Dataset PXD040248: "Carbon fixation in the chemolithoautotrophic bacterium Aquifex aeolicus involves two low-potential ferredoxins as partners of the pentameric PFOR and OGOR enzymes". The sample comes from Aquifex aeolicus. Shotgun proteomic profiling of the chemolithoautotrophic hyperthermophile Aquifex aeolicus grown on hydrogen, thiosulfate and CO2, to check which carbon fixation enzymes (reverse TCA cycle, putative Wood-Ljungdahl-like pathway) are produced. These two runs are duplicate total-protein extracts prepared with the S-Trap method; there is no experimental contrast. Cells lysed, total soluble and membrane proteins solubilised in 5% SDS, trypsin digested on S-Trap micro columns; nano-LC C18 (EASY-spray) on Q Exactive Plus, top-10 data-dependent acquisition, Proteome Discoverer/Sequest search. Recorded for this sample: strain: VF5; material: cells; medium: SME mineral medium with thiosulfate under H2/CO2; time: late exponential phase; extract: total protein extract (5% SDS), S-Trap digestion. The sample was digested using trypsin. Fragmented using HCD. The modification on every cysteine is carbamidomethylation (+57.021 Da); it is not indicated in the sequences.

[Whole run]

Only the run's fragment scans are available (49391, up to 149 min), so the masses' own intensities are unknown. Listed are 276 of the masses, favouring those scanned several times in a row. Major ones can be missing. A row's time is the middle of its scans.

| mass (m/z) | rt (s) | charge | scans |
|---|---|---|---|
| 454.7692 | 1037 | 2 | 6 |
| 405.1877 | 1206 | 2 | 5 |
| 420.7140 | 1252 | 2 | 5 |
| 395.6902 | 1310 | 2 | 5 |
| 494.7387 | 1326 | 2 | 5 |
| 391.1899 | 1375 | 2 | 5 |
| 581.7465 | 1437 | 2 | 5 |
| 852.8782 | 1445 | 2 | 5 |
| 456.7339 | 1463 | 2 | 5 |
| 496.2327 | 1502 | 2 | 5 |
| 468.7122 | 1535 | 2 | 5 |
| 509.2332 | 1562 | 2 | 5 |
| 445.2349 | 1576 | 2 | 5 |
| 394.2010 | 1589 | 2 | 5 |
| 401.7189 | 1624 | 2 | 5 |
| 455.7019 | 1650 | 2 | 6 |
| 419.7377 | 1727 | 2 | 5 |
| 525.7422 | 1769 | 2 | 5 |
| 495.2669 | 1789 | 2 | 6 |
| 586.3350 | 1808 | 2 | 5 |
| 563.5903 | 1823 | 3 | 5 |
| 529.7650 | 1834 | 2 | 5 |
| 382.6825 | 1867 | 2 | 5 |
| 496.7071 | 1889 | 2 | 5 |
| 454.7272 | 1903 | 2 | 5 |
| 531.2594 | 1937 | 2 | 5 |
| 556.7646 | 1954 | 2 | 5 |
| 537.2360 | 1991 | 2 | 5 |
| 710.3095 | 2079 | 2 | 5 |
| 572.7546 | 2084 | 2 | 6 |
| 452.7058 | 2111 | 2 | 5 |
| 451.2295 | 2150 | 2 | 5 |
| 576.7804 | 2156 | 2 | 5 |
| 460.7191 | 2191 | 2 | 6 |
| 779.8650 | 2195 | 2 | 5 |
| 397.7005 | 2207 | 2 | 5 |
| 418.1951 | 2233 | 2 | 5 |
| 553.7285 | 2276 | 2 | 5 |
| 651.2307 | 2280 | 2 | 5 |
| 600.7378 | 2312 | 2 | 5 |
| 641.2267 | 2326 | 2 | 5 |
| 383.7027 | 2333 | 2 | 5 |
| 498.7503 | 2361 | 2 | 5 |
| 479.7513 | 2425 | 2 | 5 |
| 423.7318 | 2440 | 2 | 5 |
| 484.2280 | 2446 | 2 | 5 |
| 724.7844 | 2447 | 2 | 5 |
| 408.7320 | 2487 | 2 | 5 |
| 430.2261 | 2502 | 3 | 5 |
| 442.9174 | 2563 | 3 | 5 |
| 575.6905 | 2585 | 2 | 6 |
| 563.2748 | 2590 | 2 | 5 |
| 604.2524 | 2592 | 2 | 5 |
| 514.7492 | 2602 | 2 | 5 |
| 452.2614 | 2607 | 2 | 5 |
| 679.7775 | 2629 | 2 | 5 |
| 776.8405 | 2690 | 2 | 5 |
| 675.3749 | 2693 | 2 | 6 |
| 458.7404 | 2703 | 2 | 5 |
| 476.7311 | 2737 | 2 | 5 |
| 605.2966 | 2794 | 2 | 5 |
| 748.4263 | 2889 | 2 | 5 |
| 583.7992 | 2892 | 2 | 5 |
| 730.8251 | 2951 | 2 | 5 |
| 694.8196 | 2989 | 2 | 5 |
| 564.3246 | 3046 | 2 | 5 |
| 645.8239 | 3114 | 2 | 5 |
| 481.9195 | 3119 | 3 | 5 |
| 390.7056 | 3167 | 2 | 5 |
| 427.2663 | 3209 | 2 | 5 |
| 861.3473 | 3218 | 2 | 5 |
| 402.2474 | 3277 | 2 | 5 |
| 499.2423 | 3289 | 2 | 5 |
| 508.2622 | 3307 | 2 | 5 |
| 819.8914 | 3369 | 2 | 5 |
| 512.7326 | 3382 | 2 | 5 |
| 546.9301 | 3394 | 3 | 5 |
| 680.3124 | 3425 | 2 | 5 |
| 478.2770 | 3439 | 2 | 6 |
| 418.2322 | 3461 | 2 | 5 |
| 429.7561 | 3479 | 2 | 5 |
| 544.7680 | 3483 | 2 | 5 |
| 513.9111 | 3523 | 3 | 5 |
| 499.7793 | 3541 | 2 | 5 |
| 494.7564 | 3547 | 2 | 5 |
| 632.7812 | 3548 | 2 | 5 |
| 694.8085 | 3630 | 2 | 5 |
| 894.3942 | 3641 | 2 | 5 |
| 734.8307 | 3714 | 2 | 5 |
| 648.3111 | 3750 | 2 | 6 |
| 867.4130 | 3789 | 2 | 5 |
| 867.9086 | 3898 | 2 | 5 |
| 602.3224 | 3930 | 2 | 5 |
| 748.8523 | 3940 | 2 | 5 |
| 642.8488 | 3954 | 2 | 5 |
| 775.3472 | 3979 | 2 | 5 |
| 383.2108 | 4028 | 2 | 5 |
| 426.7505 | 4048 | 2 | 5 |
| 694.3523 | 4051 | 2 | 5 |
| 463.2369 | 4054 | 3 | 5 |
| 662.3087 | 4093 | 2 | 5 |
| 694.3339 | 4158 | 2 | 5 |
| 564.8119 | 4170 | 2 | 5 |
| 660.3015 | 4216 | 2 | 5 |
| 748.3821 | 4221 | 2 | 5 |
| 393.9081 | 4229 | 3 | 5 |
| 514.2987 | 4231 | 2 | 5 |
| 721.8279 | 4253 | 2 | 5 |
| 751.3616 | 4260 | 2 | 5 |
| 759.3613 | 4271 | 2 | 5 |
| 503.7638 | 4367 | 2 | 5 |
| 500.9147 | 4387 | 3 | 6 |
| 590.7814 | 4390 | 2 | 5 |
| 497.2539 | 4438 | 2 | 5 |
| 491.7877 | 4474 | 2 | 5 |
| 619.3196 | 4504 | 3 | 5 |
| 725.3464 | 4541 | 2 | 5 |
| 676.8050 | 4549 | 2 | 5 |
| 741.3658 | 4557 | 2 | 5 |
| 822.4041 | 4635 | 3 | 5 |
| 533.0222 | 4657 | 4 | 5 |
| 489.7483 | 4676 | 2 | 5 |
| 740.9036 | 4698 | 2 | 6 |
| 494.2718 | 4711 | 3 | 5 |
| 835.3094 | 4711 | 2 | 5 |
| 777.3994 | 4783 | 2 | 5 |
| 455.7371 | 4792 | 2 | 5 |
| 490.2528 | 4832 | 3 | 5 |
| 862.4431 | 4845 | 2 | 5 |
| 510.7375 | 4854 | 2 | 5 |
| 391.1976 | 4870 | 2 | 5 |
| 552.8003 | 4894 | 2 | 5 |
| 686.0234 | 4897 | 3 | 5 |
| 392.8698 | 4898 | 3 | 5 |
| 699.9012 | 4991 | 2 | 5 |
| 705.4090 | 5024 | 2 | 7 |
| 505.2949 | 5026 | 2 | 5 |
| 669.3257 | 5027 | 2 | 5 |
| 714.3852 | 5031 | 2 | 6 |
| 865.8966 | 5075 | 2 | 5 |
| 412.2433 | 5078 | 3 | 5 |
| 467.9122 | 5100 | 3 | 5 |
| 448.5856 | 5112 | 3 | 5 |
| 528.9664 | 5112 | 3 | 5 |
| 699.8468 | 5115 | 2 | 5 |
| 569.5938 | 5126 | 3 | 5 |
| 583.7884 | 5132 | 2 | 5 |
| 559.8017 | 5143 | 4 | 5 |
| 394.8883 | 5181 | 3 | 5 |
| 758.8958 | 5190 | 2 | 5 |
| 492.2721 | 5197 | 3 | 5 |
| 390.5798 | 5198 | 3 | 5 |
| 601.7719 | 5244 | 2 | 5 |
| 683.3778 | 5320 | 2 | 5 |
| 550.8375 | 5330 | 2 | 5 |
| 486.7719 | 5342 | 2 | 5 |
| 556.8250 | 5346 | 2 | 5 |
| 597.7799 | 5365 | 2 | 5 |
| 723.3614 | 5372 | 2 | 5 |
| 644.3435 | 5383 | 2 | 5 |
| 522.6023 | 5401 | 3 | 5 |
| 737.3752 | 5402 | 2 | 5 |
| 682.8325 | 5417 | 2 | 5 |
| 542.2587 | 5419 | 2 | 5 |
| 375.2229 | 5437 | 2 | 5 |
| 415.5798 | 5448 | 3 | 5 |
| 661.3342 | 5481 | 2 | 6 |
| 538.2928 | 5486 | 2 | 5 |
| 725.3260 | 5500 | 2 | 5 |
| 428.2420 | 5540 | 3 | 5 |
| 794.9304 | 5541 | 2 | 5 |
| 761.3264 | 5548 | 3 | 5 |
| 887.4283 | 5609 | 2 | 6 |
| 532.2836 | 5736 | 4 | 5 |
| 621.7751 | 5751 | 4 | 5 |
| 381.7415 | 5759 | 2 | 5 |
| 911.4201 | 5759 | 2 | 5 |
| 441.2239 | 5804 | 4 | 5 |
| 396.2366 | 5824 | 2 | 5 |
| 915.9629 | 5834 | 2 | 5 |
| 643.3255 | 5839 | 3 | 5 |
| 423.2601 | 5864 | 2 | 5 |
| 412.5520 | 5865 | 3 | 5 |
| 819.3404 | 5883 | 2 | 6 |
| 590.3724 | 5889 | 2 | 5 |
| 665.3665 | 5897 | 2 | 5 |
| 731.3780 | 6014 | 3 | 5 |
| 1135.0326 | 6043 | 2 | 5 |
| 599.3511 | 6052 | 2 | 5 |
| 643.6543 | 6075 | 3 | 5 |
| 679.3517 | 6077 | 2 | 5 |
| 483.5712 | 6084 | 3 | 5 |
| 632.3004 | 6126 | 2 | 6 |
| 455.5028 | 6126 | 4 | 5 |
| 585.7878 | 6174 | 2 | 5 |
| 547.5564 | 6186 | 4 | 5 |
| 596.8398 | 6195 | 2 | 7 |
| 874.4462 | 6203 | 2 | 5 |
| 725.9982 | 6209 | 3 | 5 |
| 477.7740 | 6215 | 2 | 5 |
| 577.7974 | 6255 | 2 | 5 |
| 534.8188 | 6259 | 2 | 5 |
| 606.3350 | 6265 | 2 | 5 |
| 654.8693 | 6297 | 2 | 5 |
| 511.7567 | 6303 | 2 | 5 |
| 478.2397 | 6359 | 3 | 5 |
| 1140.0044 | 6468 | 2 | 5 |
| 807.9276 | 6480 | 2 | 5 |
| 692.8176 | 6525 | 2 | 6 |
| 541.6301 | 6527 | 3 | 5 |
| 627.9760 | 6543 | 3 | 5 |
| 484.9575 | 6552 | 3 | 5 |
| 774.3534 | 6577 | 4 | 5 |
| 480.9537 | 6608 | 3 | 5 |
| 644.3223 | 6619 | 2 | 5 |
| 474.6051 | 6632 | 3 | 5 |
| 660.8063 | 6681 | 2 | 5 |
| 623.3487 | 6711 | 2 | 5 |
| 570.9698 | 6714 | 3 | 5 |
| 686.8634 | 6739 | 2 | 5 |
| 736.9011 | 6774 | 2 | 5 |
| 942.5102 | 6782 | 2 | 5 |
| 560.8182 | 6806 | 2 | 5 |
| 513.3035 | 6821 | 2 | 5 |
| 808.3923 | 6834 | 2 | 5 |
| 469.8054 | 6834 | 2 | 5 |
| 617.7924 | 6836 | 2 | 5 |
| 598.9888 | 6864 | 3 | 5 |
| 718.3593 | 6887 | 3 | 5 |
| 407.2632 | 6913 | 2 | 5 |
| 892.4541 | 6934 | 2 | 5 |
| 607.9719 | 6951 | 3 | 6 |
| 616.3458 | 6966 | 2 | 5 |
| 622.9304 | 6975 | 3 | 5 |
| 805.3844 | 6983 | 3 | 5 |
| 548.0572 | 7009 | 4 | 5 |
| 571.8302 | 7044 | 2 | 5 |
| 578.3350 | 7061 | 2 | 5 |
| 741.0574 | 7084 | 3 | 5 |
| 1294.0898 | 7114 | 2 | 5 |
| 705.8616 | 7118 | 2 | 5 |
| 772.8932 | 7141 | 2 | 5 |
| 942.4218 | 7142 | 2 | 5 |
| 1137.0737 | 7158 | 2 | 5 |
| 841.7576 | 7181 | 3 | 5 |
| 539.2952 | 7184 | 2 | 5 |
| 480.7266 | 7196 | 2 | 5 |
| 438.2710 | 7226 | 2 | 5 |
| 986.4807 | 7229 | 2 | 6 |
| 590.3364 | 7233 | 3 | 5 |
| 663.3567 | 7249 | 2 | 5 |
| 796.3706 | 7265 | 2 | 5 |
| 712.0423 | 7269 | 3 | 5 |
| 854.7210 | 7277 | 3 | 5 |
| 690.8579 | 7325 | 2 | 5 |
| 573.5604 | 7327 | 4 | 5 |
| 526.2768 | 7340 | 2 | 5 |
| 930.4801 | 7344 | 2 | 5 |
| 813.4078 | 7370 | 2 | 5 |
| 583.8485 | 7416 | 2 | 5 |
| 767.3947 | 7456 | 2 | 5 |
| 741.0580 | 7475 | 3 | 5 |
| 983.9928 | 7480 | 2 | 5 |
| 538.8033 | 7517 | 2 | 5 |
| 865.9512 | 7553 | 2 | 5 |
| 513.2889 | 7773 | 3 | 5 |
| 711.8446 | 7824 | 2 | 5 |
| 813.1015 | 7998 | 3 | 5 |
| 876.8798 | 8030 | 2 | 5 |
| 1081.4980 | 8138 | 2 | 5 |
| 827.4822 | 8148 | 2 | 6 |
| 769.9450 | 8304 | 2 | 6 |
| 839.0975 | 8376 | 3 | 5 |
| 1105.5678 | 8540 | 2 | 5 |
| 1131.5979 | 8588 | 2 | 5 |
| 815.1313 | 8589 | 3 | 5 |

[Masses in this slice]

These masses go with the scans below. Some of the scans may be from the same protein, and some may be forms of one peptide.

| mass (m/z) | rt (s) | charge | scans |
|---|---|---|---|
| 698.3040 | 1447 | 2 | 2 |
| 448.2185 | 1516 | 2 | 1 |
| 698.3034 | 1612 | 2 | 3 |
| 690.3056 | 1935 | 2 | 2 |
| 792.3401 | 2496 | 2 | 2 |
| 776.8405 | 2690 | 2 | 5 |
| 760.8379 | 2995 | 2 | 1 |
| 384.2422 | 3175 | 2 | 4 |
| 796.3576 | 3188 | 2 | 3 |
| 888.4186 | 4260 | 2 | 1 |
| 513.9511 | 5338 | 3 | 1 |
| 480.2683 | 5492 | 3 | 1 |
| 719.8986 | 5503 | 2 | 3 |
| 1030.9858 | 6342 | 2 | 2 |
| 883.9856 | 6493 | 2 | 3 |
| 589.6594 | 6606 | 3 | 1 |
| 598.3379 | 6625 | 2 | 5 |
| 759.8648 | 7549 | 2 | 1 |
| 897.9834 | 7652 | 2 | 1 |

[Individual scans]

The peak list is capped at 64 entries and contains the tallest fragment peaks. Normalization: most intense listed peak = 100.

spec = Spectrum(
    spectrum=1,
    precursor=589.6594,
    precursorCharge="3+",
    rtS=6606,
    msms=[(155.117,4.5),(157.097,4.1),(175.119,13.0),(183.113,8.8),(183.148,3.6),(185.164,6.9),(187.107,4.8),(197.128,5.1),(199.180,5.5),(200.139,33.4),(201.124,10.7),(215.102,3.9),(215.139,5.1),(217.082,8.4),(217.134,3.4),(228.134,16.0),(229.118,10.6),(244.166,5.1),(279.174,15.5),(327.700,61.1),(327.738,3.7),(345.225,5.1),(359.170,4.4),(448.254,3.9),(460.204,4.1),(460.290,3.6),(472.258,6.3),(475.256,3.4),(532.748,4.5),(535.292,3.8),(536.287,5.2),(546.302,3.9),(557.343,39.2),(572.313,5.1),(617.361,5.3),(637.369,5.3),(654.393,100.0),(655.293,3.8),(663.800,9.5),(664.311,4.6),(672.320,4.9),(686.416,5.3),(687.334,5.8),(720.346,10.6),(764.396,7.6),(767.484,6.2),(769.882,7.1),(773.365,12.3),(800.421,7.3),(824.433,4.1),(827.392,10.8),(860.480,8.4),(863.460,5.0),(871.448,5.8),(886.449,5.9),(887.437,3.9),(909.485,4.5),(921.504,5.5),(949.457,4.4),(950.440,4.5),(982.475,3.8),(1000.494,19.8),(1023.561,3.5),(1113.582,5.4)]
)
Top candidate: NITDKDIAEIPPLTAR (confidence 0.99)
Source protein: Outer membrane protein c (oprC, O66812)
Ions assigned: 175.119 (y1+ +R) | 460.290 (y4+ +LTA) | 557.343 (y5+ +P) | 279.174 (y5++) | 654.393 (y6+ +P) | 327.700 (y6++) | 767.484 (y7+ +I) | 228.134 (b2+ +NI) | 572.313 (b5+ +TDK) | 687.334 (b6+ +D) | 800.421 (b7+ +I) | 871.448 (b8+ +A) | 1000.494 (b9+ +E) | 1113.582 (b10+ +I) | 637.369 (y6-NH3+) | 982.475 (b9-H2O+) | 200.139 (a2+) | 197.128 (int IT-H2O) | 201.124 (int DI-CO) | 215.139 (int IT) | 217.082 (int TD) | 229.118 (int DI) | 460.204 (int TDKD)

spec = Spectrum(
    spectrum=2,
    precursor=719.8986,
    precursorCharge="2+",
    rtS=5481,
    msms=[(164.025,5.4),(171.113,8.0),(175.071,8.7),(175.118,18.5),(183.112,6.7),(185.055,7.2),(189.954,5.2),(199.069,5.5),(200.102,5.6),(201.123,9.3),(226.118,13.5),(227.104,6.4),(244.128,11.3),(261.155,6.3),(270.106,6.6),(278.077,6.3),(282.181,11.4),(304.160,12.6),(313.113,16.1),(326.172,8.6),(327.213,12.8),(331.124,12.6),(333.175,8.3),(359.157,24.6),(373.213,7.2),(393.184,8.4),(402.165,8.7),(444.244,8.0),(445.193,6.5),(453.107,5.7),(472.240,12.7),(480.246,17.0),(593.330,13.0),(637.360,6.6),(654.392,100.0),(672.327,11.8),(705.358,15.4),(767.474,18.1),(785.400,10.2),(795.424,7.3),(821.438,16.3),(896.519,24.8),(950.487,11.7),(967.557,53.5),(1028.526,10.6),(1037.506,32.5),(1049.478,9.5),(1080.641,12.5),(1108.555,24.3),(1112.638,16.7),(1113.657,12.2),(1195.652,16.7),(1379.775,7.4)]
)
Relative to scan 1, the neutral mass is about 328.17 Da lighter. Recurring here: scan 1's y1+, y6+ and y7+. Moved by the same mass: that scan's b6+ to 359.157 (b3+ here), b7+ to 472.240 (b4+ here), b9+ to 672.327 (b6+ here), b10+ to 785.400 (b7+ here).
Top candidate: DKDIAEIPPLTAR (confidence 0.99)
Source protein: Outer membrane protein c (oprC, O66812)
Ions assigned: 175.118 (y1+ +R) | 654.392 (y6+) | 767.474 (y7+ +I) | 896.519 (y8+ +E) | 967.557 (y9+ +A) | 1080.641 (y10+ +I) | 1195.652 (y11+ +D) | 244.128 (b2+ +DK) | 359.157 (b3+ +D) | 472.240 (b4+ +I) | 672.327 (b6+ +AE) | 785.400 (b7+ +I) | 637.360 (y6-NH3+) | 226.118 (b2-H2O+) | 227.104 (b2-NH3+) | 444.244 (a4+)

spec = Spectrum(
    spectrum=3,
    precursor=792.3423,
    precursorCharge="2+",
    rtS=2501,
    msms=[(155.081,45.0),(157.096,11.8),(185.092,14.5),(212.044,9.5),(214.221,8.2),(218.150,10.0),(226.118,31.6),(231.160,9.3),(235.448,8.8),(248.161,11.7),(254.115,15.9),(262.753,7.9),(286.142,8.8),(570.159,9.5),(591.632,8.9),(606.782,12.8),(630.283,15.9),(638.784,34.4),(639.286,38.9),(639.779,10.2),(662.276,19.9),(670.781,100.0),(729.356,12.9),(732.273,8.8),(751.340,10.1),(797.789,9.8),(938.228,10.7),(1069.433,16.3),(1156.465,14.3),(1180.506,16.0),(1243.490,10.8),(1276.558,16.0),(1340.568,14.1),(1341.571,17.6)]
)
Top candidate: ATAPSSGNM(ox)M(ox)NQNTK (confidence 0.90)
Source protein: Outer membrane protein c (oprC, O66812)
Ions assigned: 248.161 (y2+ +TK) | 751.340 (y6+) | 1069.433 (y9+ +GNM(ox)) | 1156.465 (y10+ +S) | 1243.490 (y11+ +S) | 1340.568 (y12+ +P) | 670.781 (y12++) | 1276.558 (y12-CH4SO+) | 638.784 (y12-CH4SO++) | 662.276 (y12-NH3++) | 155.081 (b2-H2O+) | 226.118 (b3-H2O+) | 157.096 (int PS-CO) | 185.092 (int PS) | 639.286 (y12-CH4SO++ iso1) | 1341.571 (y12+ iso1)

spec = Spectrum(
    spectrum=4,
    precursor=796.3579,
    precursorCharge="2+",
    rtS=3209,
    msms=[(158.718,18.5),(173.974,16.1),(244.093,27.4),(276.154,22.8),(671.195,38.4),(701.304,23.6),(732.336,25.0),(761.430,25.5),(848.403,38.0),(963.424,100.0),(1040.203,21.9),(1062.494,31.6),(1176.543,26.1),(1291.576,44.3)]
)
Top candidate: ATQDNVDSDLQEEK (confidence 0.90)
Source protein: Outer membrane protein c (oprC, O66812)
Ions assigned: 276.154 (y2+ +EK) | 848.403 (y7+) | 963.424 (y8+ +D) | 1062.494 (y9+ +V) | 1176.543 (y10+ +N) | 1291.576 (y11+ +D) | 701.304 (y12-H2O++) | 244.093 (int QD)

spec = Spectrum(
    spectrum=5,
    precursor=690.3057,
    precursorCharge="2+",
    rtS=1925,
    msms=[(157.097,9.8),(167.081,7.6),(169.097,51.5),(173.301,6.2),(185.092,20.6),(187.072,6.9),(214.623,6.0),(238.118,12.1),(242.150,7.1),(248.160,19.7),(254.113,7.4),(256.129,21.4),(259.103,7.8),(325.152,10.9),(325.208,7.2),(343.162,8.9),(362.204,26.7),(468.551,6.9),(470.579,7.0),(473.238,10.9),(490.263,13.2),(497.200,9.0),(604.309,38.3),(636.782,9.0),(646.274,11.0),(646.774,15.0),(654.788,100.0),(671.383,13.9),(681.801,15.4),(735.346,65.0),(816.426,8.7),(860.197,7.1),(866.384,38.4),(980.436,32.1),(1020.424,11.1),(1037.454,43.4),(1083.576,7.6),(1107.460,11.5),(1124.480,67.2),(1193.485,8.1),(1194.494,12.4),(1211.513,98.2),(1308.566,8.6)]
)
Top candidate: APSSGNMMNQNTK (confidence 0.99)
Source protein: Outer membrane protein c (oprC, O66812)
Ions assigned: 248.160 (y2+ +TK) | 362.204 (y3+ +N) | 490.263 (y4+ +Q) | 604.309 (y5+ +N) | 735.346 (y6+ +M) | 866.384 (y7+ +M) | 980.436 (y8+ +N) | 1037.454 (y9+ +G) | 1124.480 (y10+ +S) | 1211.513 (y11+ +S) | 1308.566 (y12+ +P) | 654.788 (y12++) | 169.097 (b2+ +AP) | 256.129 (b3+ +S) | 343.162 (b4+ +S) | 473.238 (y4-NH3+) | 1020.424 (y9-NH3+) | 1107.460 (y10-NH3+) | 1194.494 (y11-NH3+) | 646.274 (y12-NH3++) | 238.118 (b3-H2O+) | 325.152 (b4-H2O+) | 497.200 (b6-NH3+) | 681.801 (parent-NH3++) | 157.097 (int PS-CO) | 167.081 (int PS-H2O) | 185.092 (int PS) | 259.103 (int SGN) | 646.774 (y12-NH3++ iso1)

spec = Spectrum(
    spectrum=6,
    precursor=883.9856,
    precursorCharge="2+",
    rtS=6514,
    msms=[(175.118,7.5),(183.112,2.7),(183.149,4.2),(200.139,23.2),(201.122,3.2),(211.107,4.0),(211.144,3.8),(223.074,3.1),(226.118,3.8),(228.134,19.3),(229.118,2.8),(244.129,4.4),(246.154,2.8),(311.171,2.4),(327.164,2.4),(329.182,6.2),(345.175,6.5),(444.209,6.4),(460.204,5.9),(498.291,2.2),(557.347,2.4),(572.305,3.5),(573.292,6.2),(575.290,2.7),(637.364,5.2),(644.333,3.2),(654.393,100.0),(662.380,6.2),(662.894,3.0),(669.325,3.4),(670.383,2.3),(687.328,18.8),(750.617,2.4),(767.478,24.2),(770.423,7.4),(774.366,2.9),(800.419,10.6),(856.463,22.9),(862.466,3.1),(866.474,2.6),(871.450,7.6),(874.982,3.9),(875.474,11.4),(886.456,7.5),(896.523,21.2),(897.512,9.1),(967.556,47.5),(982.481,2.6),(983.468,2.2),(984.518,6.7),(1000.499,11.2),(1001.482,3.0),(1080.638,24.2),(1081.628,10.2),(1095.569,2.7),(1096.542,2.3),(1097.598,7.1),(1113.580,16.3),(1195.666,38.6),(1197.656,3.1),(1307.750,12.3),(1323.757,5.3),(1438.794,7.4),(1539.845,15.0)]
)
Same neutral mass as scan 1, in a different charge state, but 2 min earlier. The peaks in common include that scan's b7+, b8+, b9+, b10+, y1+, y5+, y6+ and y7+.
Top candidate: NITDKDIAEIPPLTAR (confidence 0.99)
Source protein: Outer membrane protein c (oprC, O66812)
Ions assigned: 175.118 (y1+ +R) | 246.154 (y2+ +A) | 557.347 (y5+ +PLT) | 654.393 (y6+ +P) | 767.478 (y7+ +I) | 896.523 (y8+ +E) | 967.556 (y9+ +A) | 1080.638 (y10+ +I) | 1195.666 (y11+ +D) | 1323.757 (y12+ +K) | 662.380 (y12++) | 1438.794 (y13+ +D) | 1539.845 (y14+ +T) | 770.423 (y14++) | 228.134 (b2+ +NI) | 329.182 (b3+ +T) | 444.209 (b4+ +D) | 572.305 (b5+ +K) | 687.328 (b6+ +D) | 800.419 (b7+ +I) | 871.450 (b8+ +A) | 1000.499 (b9+ +E) | 1113.580 (b10+ +I) | 637.364 (y6-NH3+) | 211.107 (b2-NH3+) | 311.171 (b3-H2O+) | 669.325 (b6-H2O+) | 982.481 (b9-H2O+) | 983.468 (b9-NH3+) | 1095.569 (b10-H2O+) | 1096.542 (b10-NH3+) | 200.139 (a2+) | 874.982 (parent-H2O++) | 875.474 (parent-NH3++) | 183.149 (int IP-CO) | 201.122 (int DI-CO) | 211.144 (int IP) | 229.118 (int DI) | 244.129 (int DK) | 327.164 (int TDK-H2O) | 345.175 (int TDK) | 460.204 (int TDKD)

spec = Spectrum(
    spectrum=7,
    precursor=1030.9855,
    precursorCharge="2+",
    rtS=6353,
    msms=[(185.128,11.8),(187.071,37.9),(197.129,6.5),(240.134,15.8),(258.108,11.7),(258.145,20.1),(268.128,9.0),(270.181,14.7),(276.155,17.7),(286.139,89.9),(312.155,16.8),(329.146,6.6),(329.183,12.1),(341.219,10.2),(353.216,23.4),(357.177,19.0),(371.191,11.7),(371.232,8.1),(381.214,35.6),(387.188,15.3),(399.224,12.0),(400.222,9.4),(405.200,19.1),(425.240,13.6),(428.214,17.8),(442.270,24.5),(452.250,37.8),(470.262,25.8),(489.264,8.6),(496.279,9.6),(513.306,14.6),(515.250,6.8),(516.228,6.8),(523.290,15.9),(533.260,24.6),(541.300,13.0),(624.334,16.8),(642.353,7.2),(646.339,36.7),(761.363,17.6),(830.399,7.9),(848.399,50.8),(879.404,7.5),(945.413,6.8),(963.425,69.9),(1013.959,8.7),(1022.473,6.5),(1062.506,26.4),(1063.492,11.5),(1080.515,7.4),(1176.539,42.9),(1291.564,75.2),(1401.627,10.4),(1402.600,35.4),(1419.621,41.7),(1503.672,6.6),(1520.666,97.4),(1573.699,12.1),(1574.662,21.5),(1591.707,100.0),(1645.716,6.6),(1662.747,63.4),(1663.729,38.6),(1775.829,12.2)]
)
Against scan 4, this peptide measures about 469.26 Da heavier. The peaks in common include that scan's y2+, y7+, y8+, y9+, y10+ and y11+.
Top candidate: EGVLAATQDNVDSDLQEEK (confidence 0.99)
Source protein: Outer membrane protein c (oprC, O66812)
Ions assigned: 276.155 (y2+ +EK) | 405.200 (y3+ +E) | 533.260 (y4+ +Q) | 646.339 (y5+ +L) | 761.363 (y6+ +D) | 848.399 (y7+ +S) | 963.425 (y8+ +D) | 1062.506 (y9+ +V) | 1176.539 (y10+ +N) | 1291.564 (y11+ +D) | 1419.621 (y12+ +Q) | 1520.666 (y13+ +T) | 1591.707 (y14+ +A) | 1662.747 (y15+ +A) | 1775.829 (y16+ +L) | 187.071 (b2+ +EG) | 286.139 (b3+ +V) | 399.224 (b4+ +L) | 470.262 (b5+ +A) | 541.300 (b6+ +A) | 387.188 (y3-H2O+) | 515.250 (y4-H2O+) | 516.228 (y4-NH3+) | 945.413 (y8-H2O+) | 1402.600 (y12-NH3+) | 1573.699 (y14-H2O+) | 1645.716 (y15-NH3+) | 879.404 (y16-H2O++) | 268.128 (b3-H2O+) | 381.214 (b4-H2O+) | 452.250 (b5-H2O+) | 523.290 (b6-H2O+) | 624.334 (b7-H2O+) | 258.145 (a3+) | 371.232 (a4+) | 513.306 (a6+) | 1022.473 (parent-NH3++) | 185.128 (int LA) | 258.108 (int QE) | 270.181 (int GVL) | 329.146 (int DNV) | 341.219 (int GVLA) | 357.177 (int DLQ) | 371.191 (int LQE)

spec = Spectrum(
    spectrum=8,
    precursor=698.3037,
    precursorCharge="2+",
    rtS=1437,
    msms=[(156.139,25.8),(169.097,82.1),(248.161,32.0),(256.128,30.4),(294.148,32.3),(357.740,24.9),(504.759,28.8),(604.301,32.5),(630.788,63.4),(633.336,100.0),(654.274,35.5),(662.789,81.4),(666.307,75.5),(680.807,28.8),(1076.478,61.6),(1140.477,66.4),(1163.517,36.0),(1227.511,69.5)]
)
Top candidate: APSSGNM(ox)MNQNTK (confidence 0.45); APSSGNMM(ox)NQNTK (confidence 0.40)
The doubt is over which residue is modified.
Source protein: Outer membrane protein c (oprC, O66812)
Ions assigned for the first candidate: 248.161 (y2+ +TK) | 604.301 (y5+ +NQN) | 1140.477 (y10+) | 1227.511 (y11+ +S) | 662.789 (y12++ +P) | 169.097 (b2+ +AP) | 256.128 (b3+ +S) | 1076.478 (y10-CH4SO+) | 1163.517 (y11-CH4SO+) | 630.788 (y12-CH4SO++) | 654.274 (y12-NH3++) | 666.307 (parent-CH4SO++)

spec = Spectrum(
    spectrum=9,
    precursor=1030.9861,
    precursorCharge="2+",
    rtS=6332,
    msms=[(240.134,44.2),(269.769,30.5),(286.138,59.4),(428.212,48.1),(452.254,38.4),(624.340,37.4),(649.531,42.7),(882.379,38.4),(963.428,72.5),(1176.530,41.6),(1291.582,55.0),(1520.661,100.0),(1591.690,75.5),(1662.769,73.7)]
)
The same precursor as scan 7 and at about the same time. Shared peaks include that scan's b3+, y8+, y10+, y11+, y13+, y14+ and y15+.
Top candidate: EGVLAATQDNVDSDLQEEK (confidence 0.90)
Source protein: Outer membrane protein c (oprC, O66812)
Ions assigned: 963.428 (y8+) | 1176.530 (y10+ +NV) | 1291.582 (y11+ +D) | 1520.661 (y13+ +TQ) | 1591.690 (y14+ +A) | 1662.769 (y15+ +A) | 286.138 (b3+ +EGV) | 452.254 (b5-H2O+) | 624.340 (b7-H2O+)

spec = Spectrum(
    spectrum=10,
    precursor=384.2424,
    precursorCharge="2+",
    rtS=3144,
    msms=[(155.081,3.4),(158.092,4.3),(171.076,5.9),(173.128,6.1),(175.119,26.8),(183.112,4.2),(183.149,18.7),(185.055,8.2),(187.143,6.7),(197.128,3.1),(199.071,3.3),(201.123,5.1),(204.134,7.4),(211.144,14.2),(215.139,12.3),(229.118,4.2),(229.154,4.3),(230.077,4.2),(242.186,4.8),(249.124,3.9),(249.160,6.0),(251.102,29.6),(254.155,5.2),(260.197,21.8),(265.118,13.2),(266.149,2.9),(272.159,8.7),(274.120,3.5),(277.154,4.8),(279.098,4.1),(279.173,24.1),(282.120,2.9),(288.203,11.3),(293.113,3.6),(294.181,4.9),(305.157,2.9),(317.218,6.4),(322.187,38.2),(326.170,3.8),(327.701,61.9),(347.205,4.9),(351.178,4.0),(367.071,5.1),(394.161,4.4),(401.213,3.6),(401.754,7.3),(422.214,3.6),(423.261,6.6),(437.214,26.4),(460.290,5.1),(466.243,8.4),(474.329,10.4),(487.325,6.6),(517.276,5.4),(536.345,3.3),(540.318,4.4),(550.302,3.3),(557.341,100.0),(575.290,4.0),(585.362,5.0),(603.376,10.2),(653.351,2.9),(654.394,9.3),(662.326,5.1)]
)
Compared with scan 1, this peptide measures about 999.49 Da lighter. The peaks in common include that scan's y1+, y4+, y5+, y5++, y6+ and y6++.
Top candidate: IPPLTAR (confidence 0.98)
Source protein: Outer membrane protein c (oprC, O66812)
Ions assigned: 175.119 (y1+ +R) | 347.205 (y3+ +TA) | 460.290 (y4+ +L) | 557.341 (y5+ +P) | 279.173 (y5++) | 654.394 (y6+ +P) | 327.701 (y6++) | 211.144 (b2+ +IP) | 158.092 (y1-NH3+) | 540.318 (y5-NH3+) | 183.149 (a2+) | 187.143 (int LT-CO) | 197.128 (int LT-H2O) | 215.139 (int LT)

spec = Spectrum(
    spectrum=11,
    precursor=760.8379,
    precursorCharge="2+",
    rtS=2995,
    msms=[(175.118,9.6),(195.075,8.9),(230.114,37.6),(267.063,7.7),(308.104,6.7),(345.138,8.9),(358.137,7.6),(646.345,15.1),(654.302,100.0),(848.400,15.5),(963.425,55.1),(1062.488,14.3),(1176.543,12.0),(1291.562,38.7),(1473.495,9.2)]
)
Relative to scan 4, this peptide measures about 71.04 Da lighter. The peaks in common include scan 4's y7+, y8+, y9+, y10+ and y11+.
Top candidate: TQDNVDSDLQEEK (confidence 0.99)
Source protein: Outer membrane protein c (oprC, O66812)
Ions assigned: 646.345 (y5+) | 848.400 (y7+ +SD) | 963.425 (y8+ +D) | 1062.488 (y9+ +V) | 1176.543 (y10+ +N) | 1291.562 (y11+ +D) | 230.114 (b2+ +TQ) | 345.138 (b3+ +D) | 358.137 (int QDN)

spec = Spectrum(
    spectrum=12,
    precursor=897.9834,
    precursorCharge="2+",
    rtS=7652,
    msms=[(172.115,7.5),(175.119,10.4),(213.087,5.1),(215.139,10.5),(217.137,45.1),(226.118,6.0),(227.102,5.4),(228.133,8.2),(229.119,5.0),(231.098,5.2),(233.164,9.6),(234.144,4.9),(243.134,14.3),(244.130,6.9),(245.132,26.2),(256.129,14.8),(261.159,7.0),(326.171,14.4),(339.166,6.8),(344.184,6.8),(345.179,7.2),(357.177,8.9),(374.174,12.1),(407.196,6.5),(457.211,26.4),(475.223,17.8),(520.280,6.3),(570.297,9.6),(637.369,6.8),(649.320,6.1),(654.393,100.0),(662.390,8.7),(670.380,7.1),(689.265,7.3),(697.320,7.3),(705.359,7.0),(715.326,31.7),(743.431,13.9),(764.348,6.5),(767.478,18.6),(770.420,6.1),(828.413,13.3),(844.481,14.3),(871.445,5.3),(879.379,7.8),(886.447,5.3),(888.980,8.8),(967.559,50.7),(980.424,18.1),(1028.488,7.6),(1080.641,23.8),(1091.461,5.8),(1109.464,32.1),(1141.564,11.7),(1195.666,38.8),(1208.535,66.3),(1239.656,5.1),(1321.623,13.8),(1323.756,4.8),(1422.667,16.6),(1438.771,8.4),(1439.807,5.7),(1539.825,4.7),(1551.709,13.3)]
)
Relative to scan 6, this peptide measures about 28.00 Da heavier. Recurring here: that scan's y7+, y9+, y10+, y11+, y12+, y12++, y14+ and y14++. Moved by the same mass: scan 6's b2+ to 256.129, b3+ to 357.177, b6+ to 715.326, b7+ to 828.413, b9+ to 1028.488.
Top candidate: (fo)-NITDKDIAEIPPLTAR (confidence 0.75)
Source protein: Outer membrane protein c (oprC, O66812), if the peptide is right
Ions assigned: 175.119 (y1+ +R) | 654.393 (y6+) | 767.478 (y7+ +I) | 967.559 (y9+ +AE) | 1080.641 (y10+ +I) | 1195.666 (y11+ +D) | 1323.756 (y12+ +K) | 662.390 (y12++) | 1539.825 (y14+ +TD) | 770.420 (y14++) | 256.129 (b2+ +(fo)-NI) | 357.177 (b3+ +T) | 715.326 (b6+ +DKD) | 828.413 (b7+ +I) | 1028.488 (b9+ +AE) | 1141.564 (b10+ +I) | 637.369 (y6-NH3+) | 339.166 (b3-H2O+) | 697.320 (b6-H2O+) | 228.133 (a2+) | 888.980 (parent-H2O++) | 215.139 (int IT) | 229.119 (int DI) | 243.134 (int EI) | 244.130 (int DK) | 345.179 (int TDK)

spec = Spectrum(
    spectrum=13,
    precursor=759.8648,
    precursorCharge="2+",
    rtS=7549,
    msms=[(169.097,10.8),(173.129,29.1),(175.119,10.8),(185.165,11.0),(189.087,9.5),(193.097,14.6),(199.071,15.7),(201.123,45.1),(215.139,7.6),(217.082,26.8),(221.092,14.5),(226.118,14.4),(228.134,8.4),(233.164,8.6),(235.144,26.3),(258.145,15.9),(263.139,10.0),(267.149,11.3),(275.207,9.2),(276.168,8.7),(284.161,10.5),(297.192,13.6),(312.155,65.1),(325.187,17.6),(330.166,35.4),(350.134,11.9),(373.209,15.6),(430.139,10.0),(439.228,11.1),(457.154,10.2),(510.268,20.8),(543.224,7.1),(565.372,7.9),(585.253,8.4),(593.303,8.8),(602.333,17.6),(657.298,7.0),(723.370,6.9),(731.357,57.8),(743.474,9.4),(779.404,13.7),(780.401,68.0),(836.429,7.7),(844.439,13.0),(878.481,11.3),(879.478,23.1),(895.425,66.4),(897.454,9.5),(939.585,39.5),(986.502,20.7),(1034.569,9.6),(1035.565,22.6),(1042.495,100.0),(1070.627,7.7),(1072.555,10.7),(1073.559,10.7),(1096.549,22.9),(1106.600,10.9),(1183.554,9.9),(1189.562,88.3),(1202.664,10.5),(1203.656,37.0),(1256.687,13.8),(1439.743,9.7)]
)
Top candidate: DTIFFDGNVAYTR (confidence 0.99)
Source protein: Outer membrane protein c (oprC, O66812)
Ions assigned: 175.119 (y1+ +R) | 276.168 (y2+ +T) | 439.228 (y3+ +Y) | 510.268 (y4+ +A) | 723.370 (y6+ +NV) | 780.401 (y7+ +G) | 895.425 (y8+ +D) | 1042.495 (y9+ +F) | 1189.562 (y10+ +F) | 217.082 (b2+ +DT) | 330.166 (b3+ +I) | 199.071 (b2-H2O+) | 312.155 (b3-H2O+) | 189.087 (a2+) | 215.139 (int TI)

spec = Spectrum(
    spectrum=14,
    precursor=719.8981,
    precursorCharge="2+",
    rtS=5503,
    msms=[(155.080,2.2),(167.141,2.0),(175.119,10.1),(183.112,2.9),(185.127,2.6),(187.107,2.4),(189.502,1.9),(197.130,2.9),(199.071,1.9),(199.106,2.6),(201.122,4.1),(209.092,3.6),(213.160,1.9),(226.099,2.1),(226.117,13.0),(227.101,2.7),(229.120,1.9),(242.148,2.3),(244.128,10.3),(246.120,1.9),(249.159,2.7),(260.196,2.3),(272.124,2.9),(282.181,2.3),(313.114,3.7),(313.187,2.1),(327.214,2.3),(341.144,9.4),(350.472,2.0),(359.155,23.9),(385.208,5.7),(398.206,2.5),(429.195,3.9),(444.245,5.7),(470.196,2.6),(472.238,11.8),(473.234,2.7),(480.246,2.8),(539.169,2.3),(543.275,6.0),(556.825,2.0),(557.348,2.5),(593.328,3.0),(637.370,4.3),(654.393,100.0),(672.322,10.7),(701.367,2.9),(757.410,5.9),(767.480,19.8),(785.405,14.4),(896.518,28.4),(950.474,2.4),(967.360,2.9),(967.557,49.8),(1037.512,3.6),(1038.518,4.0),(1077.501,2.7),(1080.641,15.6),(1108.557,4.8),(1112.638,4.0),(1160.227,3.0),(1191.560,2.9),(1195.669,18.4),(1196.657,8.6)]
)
Same precursor as scan 2 and at about the same time. Shared peaks include that scan's b7+, y1+, y6+, y7+, y8+, y9+, y10+ and y11+.
Top candidate: DKDIAEIPPLTAR (confidence 0.99)
Source protein: Outer membrane protein c (oprC, O66812)
Ions assigned: 175.119 (y1+ +R) | 557.348 (y5+) | 654.393 (y6+ +P) | 767.480 (y7+ +I) | 896.518 (y8+ +E) | 967.557 (y9+ +A) | 1080.641 (y10+ +I) | 1195.669 (y11+ +D) | 244.128 (b2+ +DK) | 359.155 (b3+ +D) | 472.238 (b4+ +I) | 543.275 (b5+ +A) | 672.322 (b6+ +E) | 785.405 (b7+ +I) | 637.370 (y6-NH3+) | 226.117 (b2-H2O+) | 227.101 (b2-NH3+) | 341.144 (b3-H2O+) | 444.245 (a4+) | 757.410 (a7+) | 185.127 (int IA) | 201.122 (int DI-CO) | 229.120 (int DI) | 429.195 (int DIAE)

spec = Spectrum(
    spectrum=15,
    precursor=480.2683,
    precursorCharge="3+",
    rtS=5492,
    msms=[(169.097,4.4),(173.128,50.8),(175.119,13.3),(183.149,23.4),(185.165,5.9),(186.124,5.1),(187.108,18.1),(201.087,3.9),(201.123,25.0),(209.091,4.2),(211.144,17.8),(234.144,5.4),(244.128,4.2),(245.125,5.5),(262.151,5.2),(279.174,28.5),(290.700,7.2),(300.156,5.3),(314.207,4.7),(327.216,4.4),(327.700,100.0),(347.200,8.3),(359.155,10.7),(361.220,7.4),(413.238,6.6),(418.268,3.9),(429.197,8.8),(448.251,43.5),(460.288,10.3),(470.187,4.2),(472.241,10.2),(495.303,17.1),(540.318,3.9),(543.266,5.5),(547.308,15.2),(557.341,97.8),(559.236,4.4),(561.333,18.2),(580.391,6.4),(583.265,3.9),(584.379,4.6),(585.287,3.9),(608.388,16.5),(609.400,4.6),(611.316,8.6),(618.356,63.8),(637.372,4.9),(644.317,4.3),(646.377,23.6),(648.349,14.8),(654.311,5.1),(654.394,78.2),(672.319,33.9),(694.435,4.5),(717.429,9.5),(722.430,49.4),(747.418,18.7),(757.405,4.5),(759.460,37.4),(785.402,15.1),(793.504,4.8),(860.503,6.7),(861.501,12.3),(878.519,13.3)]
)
The same neutral mass as scan 2, in a different charge state and at about the same time. The peaks in common include that scan's b2+, b3+, b4+, b6+, b7+, y1+ and y6+.
Top candidate: DKDIAEIPPLTAR (confidence 0.99)
Source protein: Outer membrane protein c (oprC, O66812)
Ions assigned: 175.119 (y1+ +R) | 347.200 (y3+ +TA) | 460.288 (y4+ +L) | 557.341 (y5+ +P) | 279.174 (y5++) | 654.394 (y6+ +P) | 327.700 (y6++) | 244.128 (b2+ +DK) | 359.155 (b3+ +D) | 472.241 (b4+ +I) | 672.319 (b6+ +AE) | 785.402 (b7+ +I) | 540.318 (y5-NH3+) | 637.372 (y6-NH3+) | 654.311 (b6-H2O+) | 757.405 (a7+) | 183.149 (int IP-CO) | 201.087 (int AE) | 211.144 (int IP) | 300.156 (int DIA) | 429.197 (int DIAE)

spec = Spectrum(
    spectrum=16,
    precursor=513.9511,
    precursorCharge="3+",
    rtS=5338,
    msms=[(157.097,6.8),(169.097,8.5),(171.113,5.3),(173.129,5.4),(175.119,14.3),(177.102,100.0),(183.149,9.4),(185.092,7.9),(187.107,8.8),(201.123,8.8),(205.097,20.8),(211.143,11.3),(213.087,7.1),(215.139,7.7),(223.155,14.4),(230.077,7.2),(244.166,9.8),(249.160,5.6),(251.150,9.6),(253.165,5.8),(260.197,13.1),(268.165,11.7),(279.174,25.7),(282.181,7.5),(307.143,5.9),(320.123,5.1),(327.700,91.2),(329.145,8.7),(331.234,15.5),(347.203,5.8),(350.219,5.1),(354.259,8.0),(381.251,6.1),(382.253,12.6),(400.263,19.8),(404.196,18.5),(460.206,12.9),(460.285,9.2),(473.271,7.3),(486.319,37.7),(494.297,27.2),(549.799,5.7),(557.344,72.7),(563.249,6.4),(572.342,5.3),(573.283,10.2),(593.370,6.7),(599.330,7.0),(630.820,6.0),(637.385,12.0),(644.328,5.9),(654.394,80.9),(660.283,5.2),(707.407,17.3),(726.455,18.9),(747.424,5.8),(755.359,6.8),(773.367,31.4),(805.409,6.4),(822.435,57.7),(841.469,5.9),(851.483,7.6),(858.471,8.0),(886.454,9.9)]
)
Relative to scan 15, the neutral mass is about 101.05 Da heavier. Recurring here: that scan's y1+, y3+, y4+, y5+, y5++, y6+ and y6++. Moved by the same mass: scan 15's b3+ to 460.206 (b4+ here), b4+ to 573.283 (b5+ here), b6+ to 773.367 (b7+ here), b7+ to 886.454 (b8+ here).
Top candidate: TDKDIAEIPPLTAR (confidence 0.99)
Source protein: Outer membrane protein c (oprC, O66812)
Ions assigned: 175.119 (y1+ +R) | 347.203 (y3+ +TA) | 460.285 (y4+ +L) | 557.344 (y5+ +P) | 279.174 (y5++) | 654.394 (y6+ +P) | 327.700 (y6++) | 460.206 (b4+) | 573.283 (b5+ +I) | 644.328 (b6+ +A) | 773.367 (b7+ +E) | 886.454 (b8+ +I) | 755.359 (b7-H2O+)

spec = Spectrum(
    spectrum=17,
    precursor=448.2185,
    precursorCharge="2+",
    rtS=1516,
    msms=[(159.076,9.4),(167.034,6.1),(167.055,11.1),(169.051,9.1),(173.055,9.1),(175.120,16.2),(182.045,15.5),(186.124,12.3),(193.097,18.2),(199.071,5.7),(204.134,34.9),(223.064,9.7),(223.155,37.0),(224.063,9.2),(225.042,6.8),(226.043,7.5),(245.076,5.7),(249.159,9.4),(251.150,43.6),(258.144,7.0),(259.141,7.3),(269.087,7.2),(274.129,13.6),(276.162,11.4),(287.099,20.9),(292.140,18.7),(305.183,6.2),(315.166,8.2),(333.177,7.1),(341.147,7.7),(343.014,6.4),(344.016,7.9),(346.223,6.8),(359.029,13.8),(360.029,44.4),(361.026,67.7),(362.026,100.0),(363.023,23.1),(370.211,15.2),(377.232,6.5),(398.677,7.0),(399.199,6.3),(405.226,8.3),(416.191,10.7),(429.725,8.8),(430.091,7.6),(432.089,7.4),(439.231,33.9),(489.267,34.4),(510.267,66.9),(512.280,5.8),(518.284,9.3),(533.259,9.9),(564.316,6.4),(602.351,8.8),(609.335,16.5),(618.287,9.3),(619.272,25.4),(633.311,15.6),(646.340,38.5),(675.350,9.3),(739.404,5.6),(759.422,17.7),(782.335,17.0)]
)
Relative to scan 13, the neutral mass is about 623.29 Da lighter. The peaks in common include scan 13's y1+, y3+ and y4+.
Top candidate: DGNVAYTR (confidence 0.99)
Source protein: Outer membrane protein c (oprC, O66812)
Ions assigned: 175.120 (y1+ +R) | 439.231 (y3+ +YT) | 510.267 (y4+ +A) | 609.335 (y5+ +V) | 173.055 (b2+ +DG) | 287.099 (b3+ +N) | 259.141 (y2-NH3+) | 269.087 (b3-H2O+)

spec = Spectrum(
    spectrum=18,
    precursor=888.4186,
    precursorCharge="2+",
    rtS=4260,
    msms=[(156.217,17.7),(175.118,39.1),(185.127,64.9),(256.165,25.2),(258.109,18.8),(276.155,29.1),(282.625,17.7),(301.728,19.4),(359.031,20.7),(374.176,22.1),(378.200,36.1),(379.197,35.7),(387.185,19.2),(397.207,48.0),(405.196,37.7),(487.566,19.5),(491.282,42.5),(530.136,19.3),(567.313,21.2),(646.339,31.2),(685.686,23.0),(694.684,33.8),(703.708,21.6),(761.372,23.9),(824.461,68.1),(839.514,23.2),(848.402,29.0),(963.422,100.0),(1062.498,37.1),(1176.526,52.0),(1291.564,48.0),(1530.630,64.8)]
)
Relative to scan 4, the neutral mass is about 184.12 Da heavier. Recurring here: scan 4's y2+, y7+, y8+, y9+, y10+ and y11+.
Top candidate: LAATQDNVDSDLQEEK (confidence 0.99)
Source protein: Outer membrane protein c (oprC, O66812)
Ions assigned: 276.155 (y2+ +EK) | 405.196 (y3+ +E) | 646.339 (y5+ +LQ) | 761.372 (y6+ +D) | 848.402 (y7+ +S) | 963.422 (y8+ +D) | 1062.498 (y9+ +V) | 1176.526 (y10+ +N) | 1291.564 (y11+ +D) | 185.127 (b2+ +LA) | 256.165 (b3+ +A) | 387.185 (y3-H2O+) | 258.109 (int QE)

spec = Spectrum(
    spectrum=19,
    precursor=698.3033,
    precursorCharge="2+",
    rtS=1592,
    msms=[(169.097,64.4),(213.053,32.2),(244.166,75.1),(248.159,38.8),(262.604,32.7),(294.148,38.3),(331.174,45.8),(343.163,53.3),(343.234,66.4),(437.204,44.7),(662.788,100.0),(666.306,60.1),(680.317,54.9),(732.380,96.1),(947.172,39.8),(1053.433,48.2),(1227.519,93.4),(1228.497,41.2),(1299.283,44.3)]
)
Top candidate: APSSGNM(ox)MNQNTK (confidence 0.35); APSSGNMM(ox)NQNTK (confidence 0.35)
The doubt is over which residue is modified.
Source protein: Outer membrane protein c (oprC, O66812), if the peptide is right
Ions assigned for the first candidate: 248.159 (y2+ +TK) | 1053.433 (y9+) | 1227.519 (y11+ +SS) | 662.788 (y12++ +P) | 169.097 (b2+ +AP) | 343.163 (b4+ +SS) | 666.306 (parent-CH4SO++)

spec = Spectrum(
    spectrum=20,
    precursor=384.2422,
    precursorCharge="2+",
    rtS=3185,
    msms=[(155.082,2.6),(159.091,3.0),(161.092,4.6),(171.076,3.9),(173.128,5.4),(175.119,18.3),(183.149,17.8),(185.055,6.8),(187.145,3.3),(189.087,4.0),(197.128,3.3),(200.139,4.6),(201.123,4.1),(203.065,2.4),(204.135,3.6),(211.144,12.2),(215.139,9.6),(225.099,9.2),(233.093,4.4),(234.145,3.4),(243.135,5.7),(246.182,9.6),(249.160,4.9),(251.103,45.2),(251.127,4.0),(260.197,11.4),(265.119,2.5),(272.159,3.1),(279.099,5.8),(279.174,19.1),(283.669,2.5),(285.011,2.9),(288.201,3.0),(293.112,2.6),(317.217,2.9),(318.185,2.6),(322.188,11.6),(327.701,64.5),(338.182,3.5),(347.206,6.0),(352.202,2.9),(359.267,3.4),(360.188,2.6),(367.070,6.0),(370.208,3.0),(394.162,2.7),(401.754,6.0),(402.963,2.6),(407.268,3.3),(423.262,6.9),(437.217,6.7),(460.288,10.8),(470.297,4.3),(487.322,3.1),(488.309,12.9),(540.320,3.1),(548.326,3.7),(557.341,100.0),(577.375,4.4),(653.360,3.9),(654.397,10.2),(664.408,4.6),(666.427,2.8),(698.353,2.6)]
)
The same precursor as scan 10. The peaks in common include scan 10's b2+, y1+, y3+, y4+, y5+, y5++, y6+ and y6++.
Top candidate: IPPLTAR (confidence 0.98)
Source protein: Outer membrane protein c (oprC, O66812)
Ions assigned: 175.119 (y1+ +R) | 347.206 (y3+ +TA) | 460.288 (y4+ +L) | 557.341 (y5+ +P) | 279.174 (y5++) | 654.397 (y6+ +P) | 327.701 (y6++) | 211.144 (b2+ +IP) | 540.320 (y5-NH3+) | 183.149 (a2+) | 187.145 (int LT-CO) | 197.128 (int LT-H2O) | 215.139 (int LT)

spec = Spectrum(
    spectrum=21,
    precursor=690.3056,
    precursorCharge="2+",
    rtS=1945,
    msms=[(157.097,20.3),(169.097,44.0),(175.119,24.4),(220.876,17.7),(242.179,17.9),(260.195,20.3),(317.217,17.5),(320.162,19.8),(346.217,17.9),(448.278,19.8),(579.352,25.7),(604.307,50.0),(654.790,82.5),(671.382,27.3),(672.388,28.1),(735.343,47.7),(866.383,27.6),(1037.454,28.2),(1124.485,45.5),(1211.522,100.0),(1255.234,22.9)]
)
The same precursor as scan 5 and at about the same time. Shared peaks include scan 5's b2+, y5+, y6+, y7+, y9+, y10+, y11+ and y12++.
Top candidate: APSSGNMMNQNTK (confidence 0.99)
Source protein: Outer membrane protein c (oprC, O66812)
Ions assigned: 604.307 (y5+) | 735.343 (y6+ +M) | 866.383 (y7+ +M) | 1037.454 (y9+ +GN) | 1124.485 (y10+ +S) | 1211.522 (y11+ +S) | 654.790 (y12++ +P) | 169.097 (b2+ +AP)

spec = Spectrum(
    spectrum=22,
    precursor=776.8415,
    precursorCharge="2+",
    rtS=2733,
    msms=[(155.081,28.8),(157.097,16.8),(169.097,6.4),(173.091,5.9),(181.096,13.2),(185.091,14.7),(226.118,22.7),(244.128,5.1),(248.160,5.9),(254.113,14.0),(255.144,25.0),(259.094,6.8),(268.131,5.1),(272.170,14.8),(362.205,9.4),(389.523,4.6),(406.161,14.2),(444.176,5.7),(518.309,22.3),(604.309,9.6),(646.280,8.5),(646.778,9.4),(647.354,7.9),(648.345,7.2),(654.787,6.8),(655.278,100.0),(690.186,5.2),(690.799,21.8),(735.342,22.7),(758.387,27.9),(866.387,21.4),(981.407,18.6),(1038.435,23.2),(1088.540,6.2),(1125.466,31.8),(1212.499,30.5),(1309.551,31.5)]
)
Against scan 3, the neutral mass is about 31.00 Da lighter. Recurring here: that scan's y2+. Moved by the same mass, divided by the ion's charge: scan 3's y9+ to 1038.435, y10+ to 1125.466, y11+ to 1212.499, y12+ to 1309.551, y12++ to 655.278.
Top candidate: ATAPSSGN(deam)MMNQNTK (confidence 0.98)
Source protein: Outer membrane protein c (oprC, O66812)
Ions assigned: 248.160 (y2+ +TK) | 362.205 (y3+ +N) | 604.309 (y5+ +NQ) | 735.342 (y6+ +M) | 866.387 (y7+ +M) | 981.407 (y8+ +N(deam)) | 1038.435 (y9+ +G) | 1125.466 (y10+ +S) | 1212.499 (y11+ +S) | 1309.551 (y12+ +P) | 655.278 (y12++) | 690.799 (y13++ +A) | 173.091 (b2+ +AT) | 244.128 (b3+ +A) | 646.280 (y12-H2O++) | 155.081 (b2-H2O+) | 226.118 (b3-H2O+) | 157.097 (int PS-CO) | 169.097 (int AP) | 185.091 (int PS) | 444.176 (int PSSGN(deam)) | 646.778 (y12-H2O++ iso1)

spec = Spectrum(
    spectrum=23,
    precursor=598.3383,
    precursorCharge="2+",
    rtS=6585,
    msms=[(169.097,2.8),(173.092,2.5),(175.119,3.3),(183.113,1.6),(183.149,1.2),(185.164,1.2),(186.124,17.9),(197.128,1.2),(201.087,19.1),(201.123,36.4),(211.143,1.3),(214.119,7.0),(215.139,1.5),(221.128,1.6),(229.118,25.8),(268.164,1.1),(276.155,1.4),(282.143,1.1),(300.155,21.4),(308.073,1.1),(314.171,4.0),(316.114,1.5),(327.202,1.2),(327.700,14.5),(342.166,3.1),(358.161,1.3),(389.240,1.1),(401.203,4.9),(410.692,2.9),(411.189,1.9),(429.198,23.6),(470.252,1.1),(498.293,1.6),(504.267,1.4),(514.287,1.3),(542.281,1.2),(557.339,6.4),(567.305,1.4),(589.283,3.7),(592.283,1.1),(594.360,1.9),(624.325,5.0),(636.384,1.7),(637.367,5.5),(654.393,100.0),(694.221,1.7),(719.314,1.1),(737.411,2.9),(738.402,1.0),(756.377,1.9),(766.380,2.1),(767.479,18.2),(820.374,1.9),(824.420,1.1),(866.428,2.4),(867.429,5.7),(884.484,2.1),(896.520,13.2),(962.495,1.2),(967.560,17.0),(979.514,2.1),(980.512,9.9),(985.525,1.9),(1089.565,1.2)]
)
Compared with scan 14, this peptide measures about 243.12 Da lighter. Recurring here: that scan's y1+, y5+, y6+, y7+, y8+ and y9+. Moved by the same mass: that scan's b4+ to 229.118 (b2+ here), b5+ to 300.155 (b3+ here), b6+ to 429.198 (b4+ here), b7+ to 542.281 (b5+ here).
Top candidate: DIAEIPPLTAR (confidence 0.99)
Source protein: Outer membrane protein c (oprC, O66812)
Ions assigned: 175.119 (y1+ +R) | 557.339 (y5+) | 654.393 (y6+ +P) | 327.700 (y6++) | 767.479 (y7+ +I) | 896.520 (y8+ +E) | 967.560 (y9+ +A) | 229.118 (b2+ +DI) | 300.155 (b3+ +A) | 429.198 (b4+ +E) | 542.281 (b5+ +I) | 636.384 (y6-H2O+) | 637.367 (y6-NH3+) | 282.143 (b3-H2O+) | 411.189 (b4-H2O+) | 201.123 (a2+) | 401.203 (a4+) | 514.287 (a5+) | 173.092 (int TA) | 183.149 (int IP-CO) | 197.128 (int LT-H2O) | 201.087 (int AE) | 211.143 (int IP) | 215.139 (int LT) | 314.171 (int IAE)
Further peaks fit a co-eluting peptide: NVLTNFDLEK, 2+, precursor 596.81. Ions: 214.119 (b2+) | 276.155 (y2+) | 327.202 (b3+) | 389.240 (y3+) | 504.267 (y4+) | 866.428 (y7+) | 979.514 (y8+)

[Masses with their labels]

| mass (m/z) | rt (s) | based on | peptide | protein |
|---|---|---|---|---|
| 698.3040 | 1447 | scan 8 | APSSGNM(ox)MNQNTK (site uncertain) | oprC |
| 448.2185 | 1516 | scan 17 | DGNVAYTR | oprC |
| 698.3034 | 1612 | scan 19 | APSSGNM(ox)MNQNTK (only a guess) | oprC, if the peptide is right |
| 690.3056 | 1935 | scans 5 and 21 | APSSGNMMNQNTK | oprC |
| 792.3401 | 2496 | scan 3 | ATAPSSGNM(ox)M(ox)NQNTK | oprC |
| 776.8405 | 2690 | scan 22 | ATAPSSGN(deam)MMNQNTK | oprC |
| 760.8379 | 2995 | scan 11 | TQDNVDSDLQEEK | oprC |
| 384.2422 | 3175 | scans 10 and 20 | IPPLTAR | oprC |
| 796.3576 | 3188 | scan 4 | ATQDNVDSDLQEEK | oprC |
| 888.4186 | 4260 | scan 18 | LAATQDNVDSDLQEEK | oprC |
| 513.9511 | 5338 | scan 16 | TDKDIAEIPPLTAR | oprC |
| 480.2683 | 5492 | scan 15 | DKDIAEIPPLTAR | oprC |
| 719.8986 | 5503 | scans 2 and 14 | DKDIAEIPPLTAR | oprC |
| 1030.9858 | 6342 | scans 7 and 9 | EGVLAATQDNVDSDLQEEK | oprC |
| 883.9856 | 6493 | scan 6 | NITDKDIAEIPPLTAR | oprC |
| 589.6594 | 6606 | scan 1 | NITDKDIAEIPPLTAR | oprC |
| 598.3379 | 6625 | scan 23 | DIAEIPPLTAR | oprC |
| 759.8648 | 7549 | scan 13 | DTIFFDGNVAYTR | oprC |
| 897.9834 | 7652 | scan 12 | (fo)-NITDKDIAEIPPLTAR (uncertain) | oprC, if the peptide is right |

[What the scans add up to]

- Scans 1, 2, 3, 4, 5, 6, 7, 8, 9, 10, 11, 13, 14, 15, 16, 17, 18, 20, 21, 22 and 23: 13 peptides of Outer membrane protein c (oprC, O66812). These scans cover residues 507-521, 545-557, 568-583 and 598-616 of its 680 residues. Scans 12 and 19 may belong here too.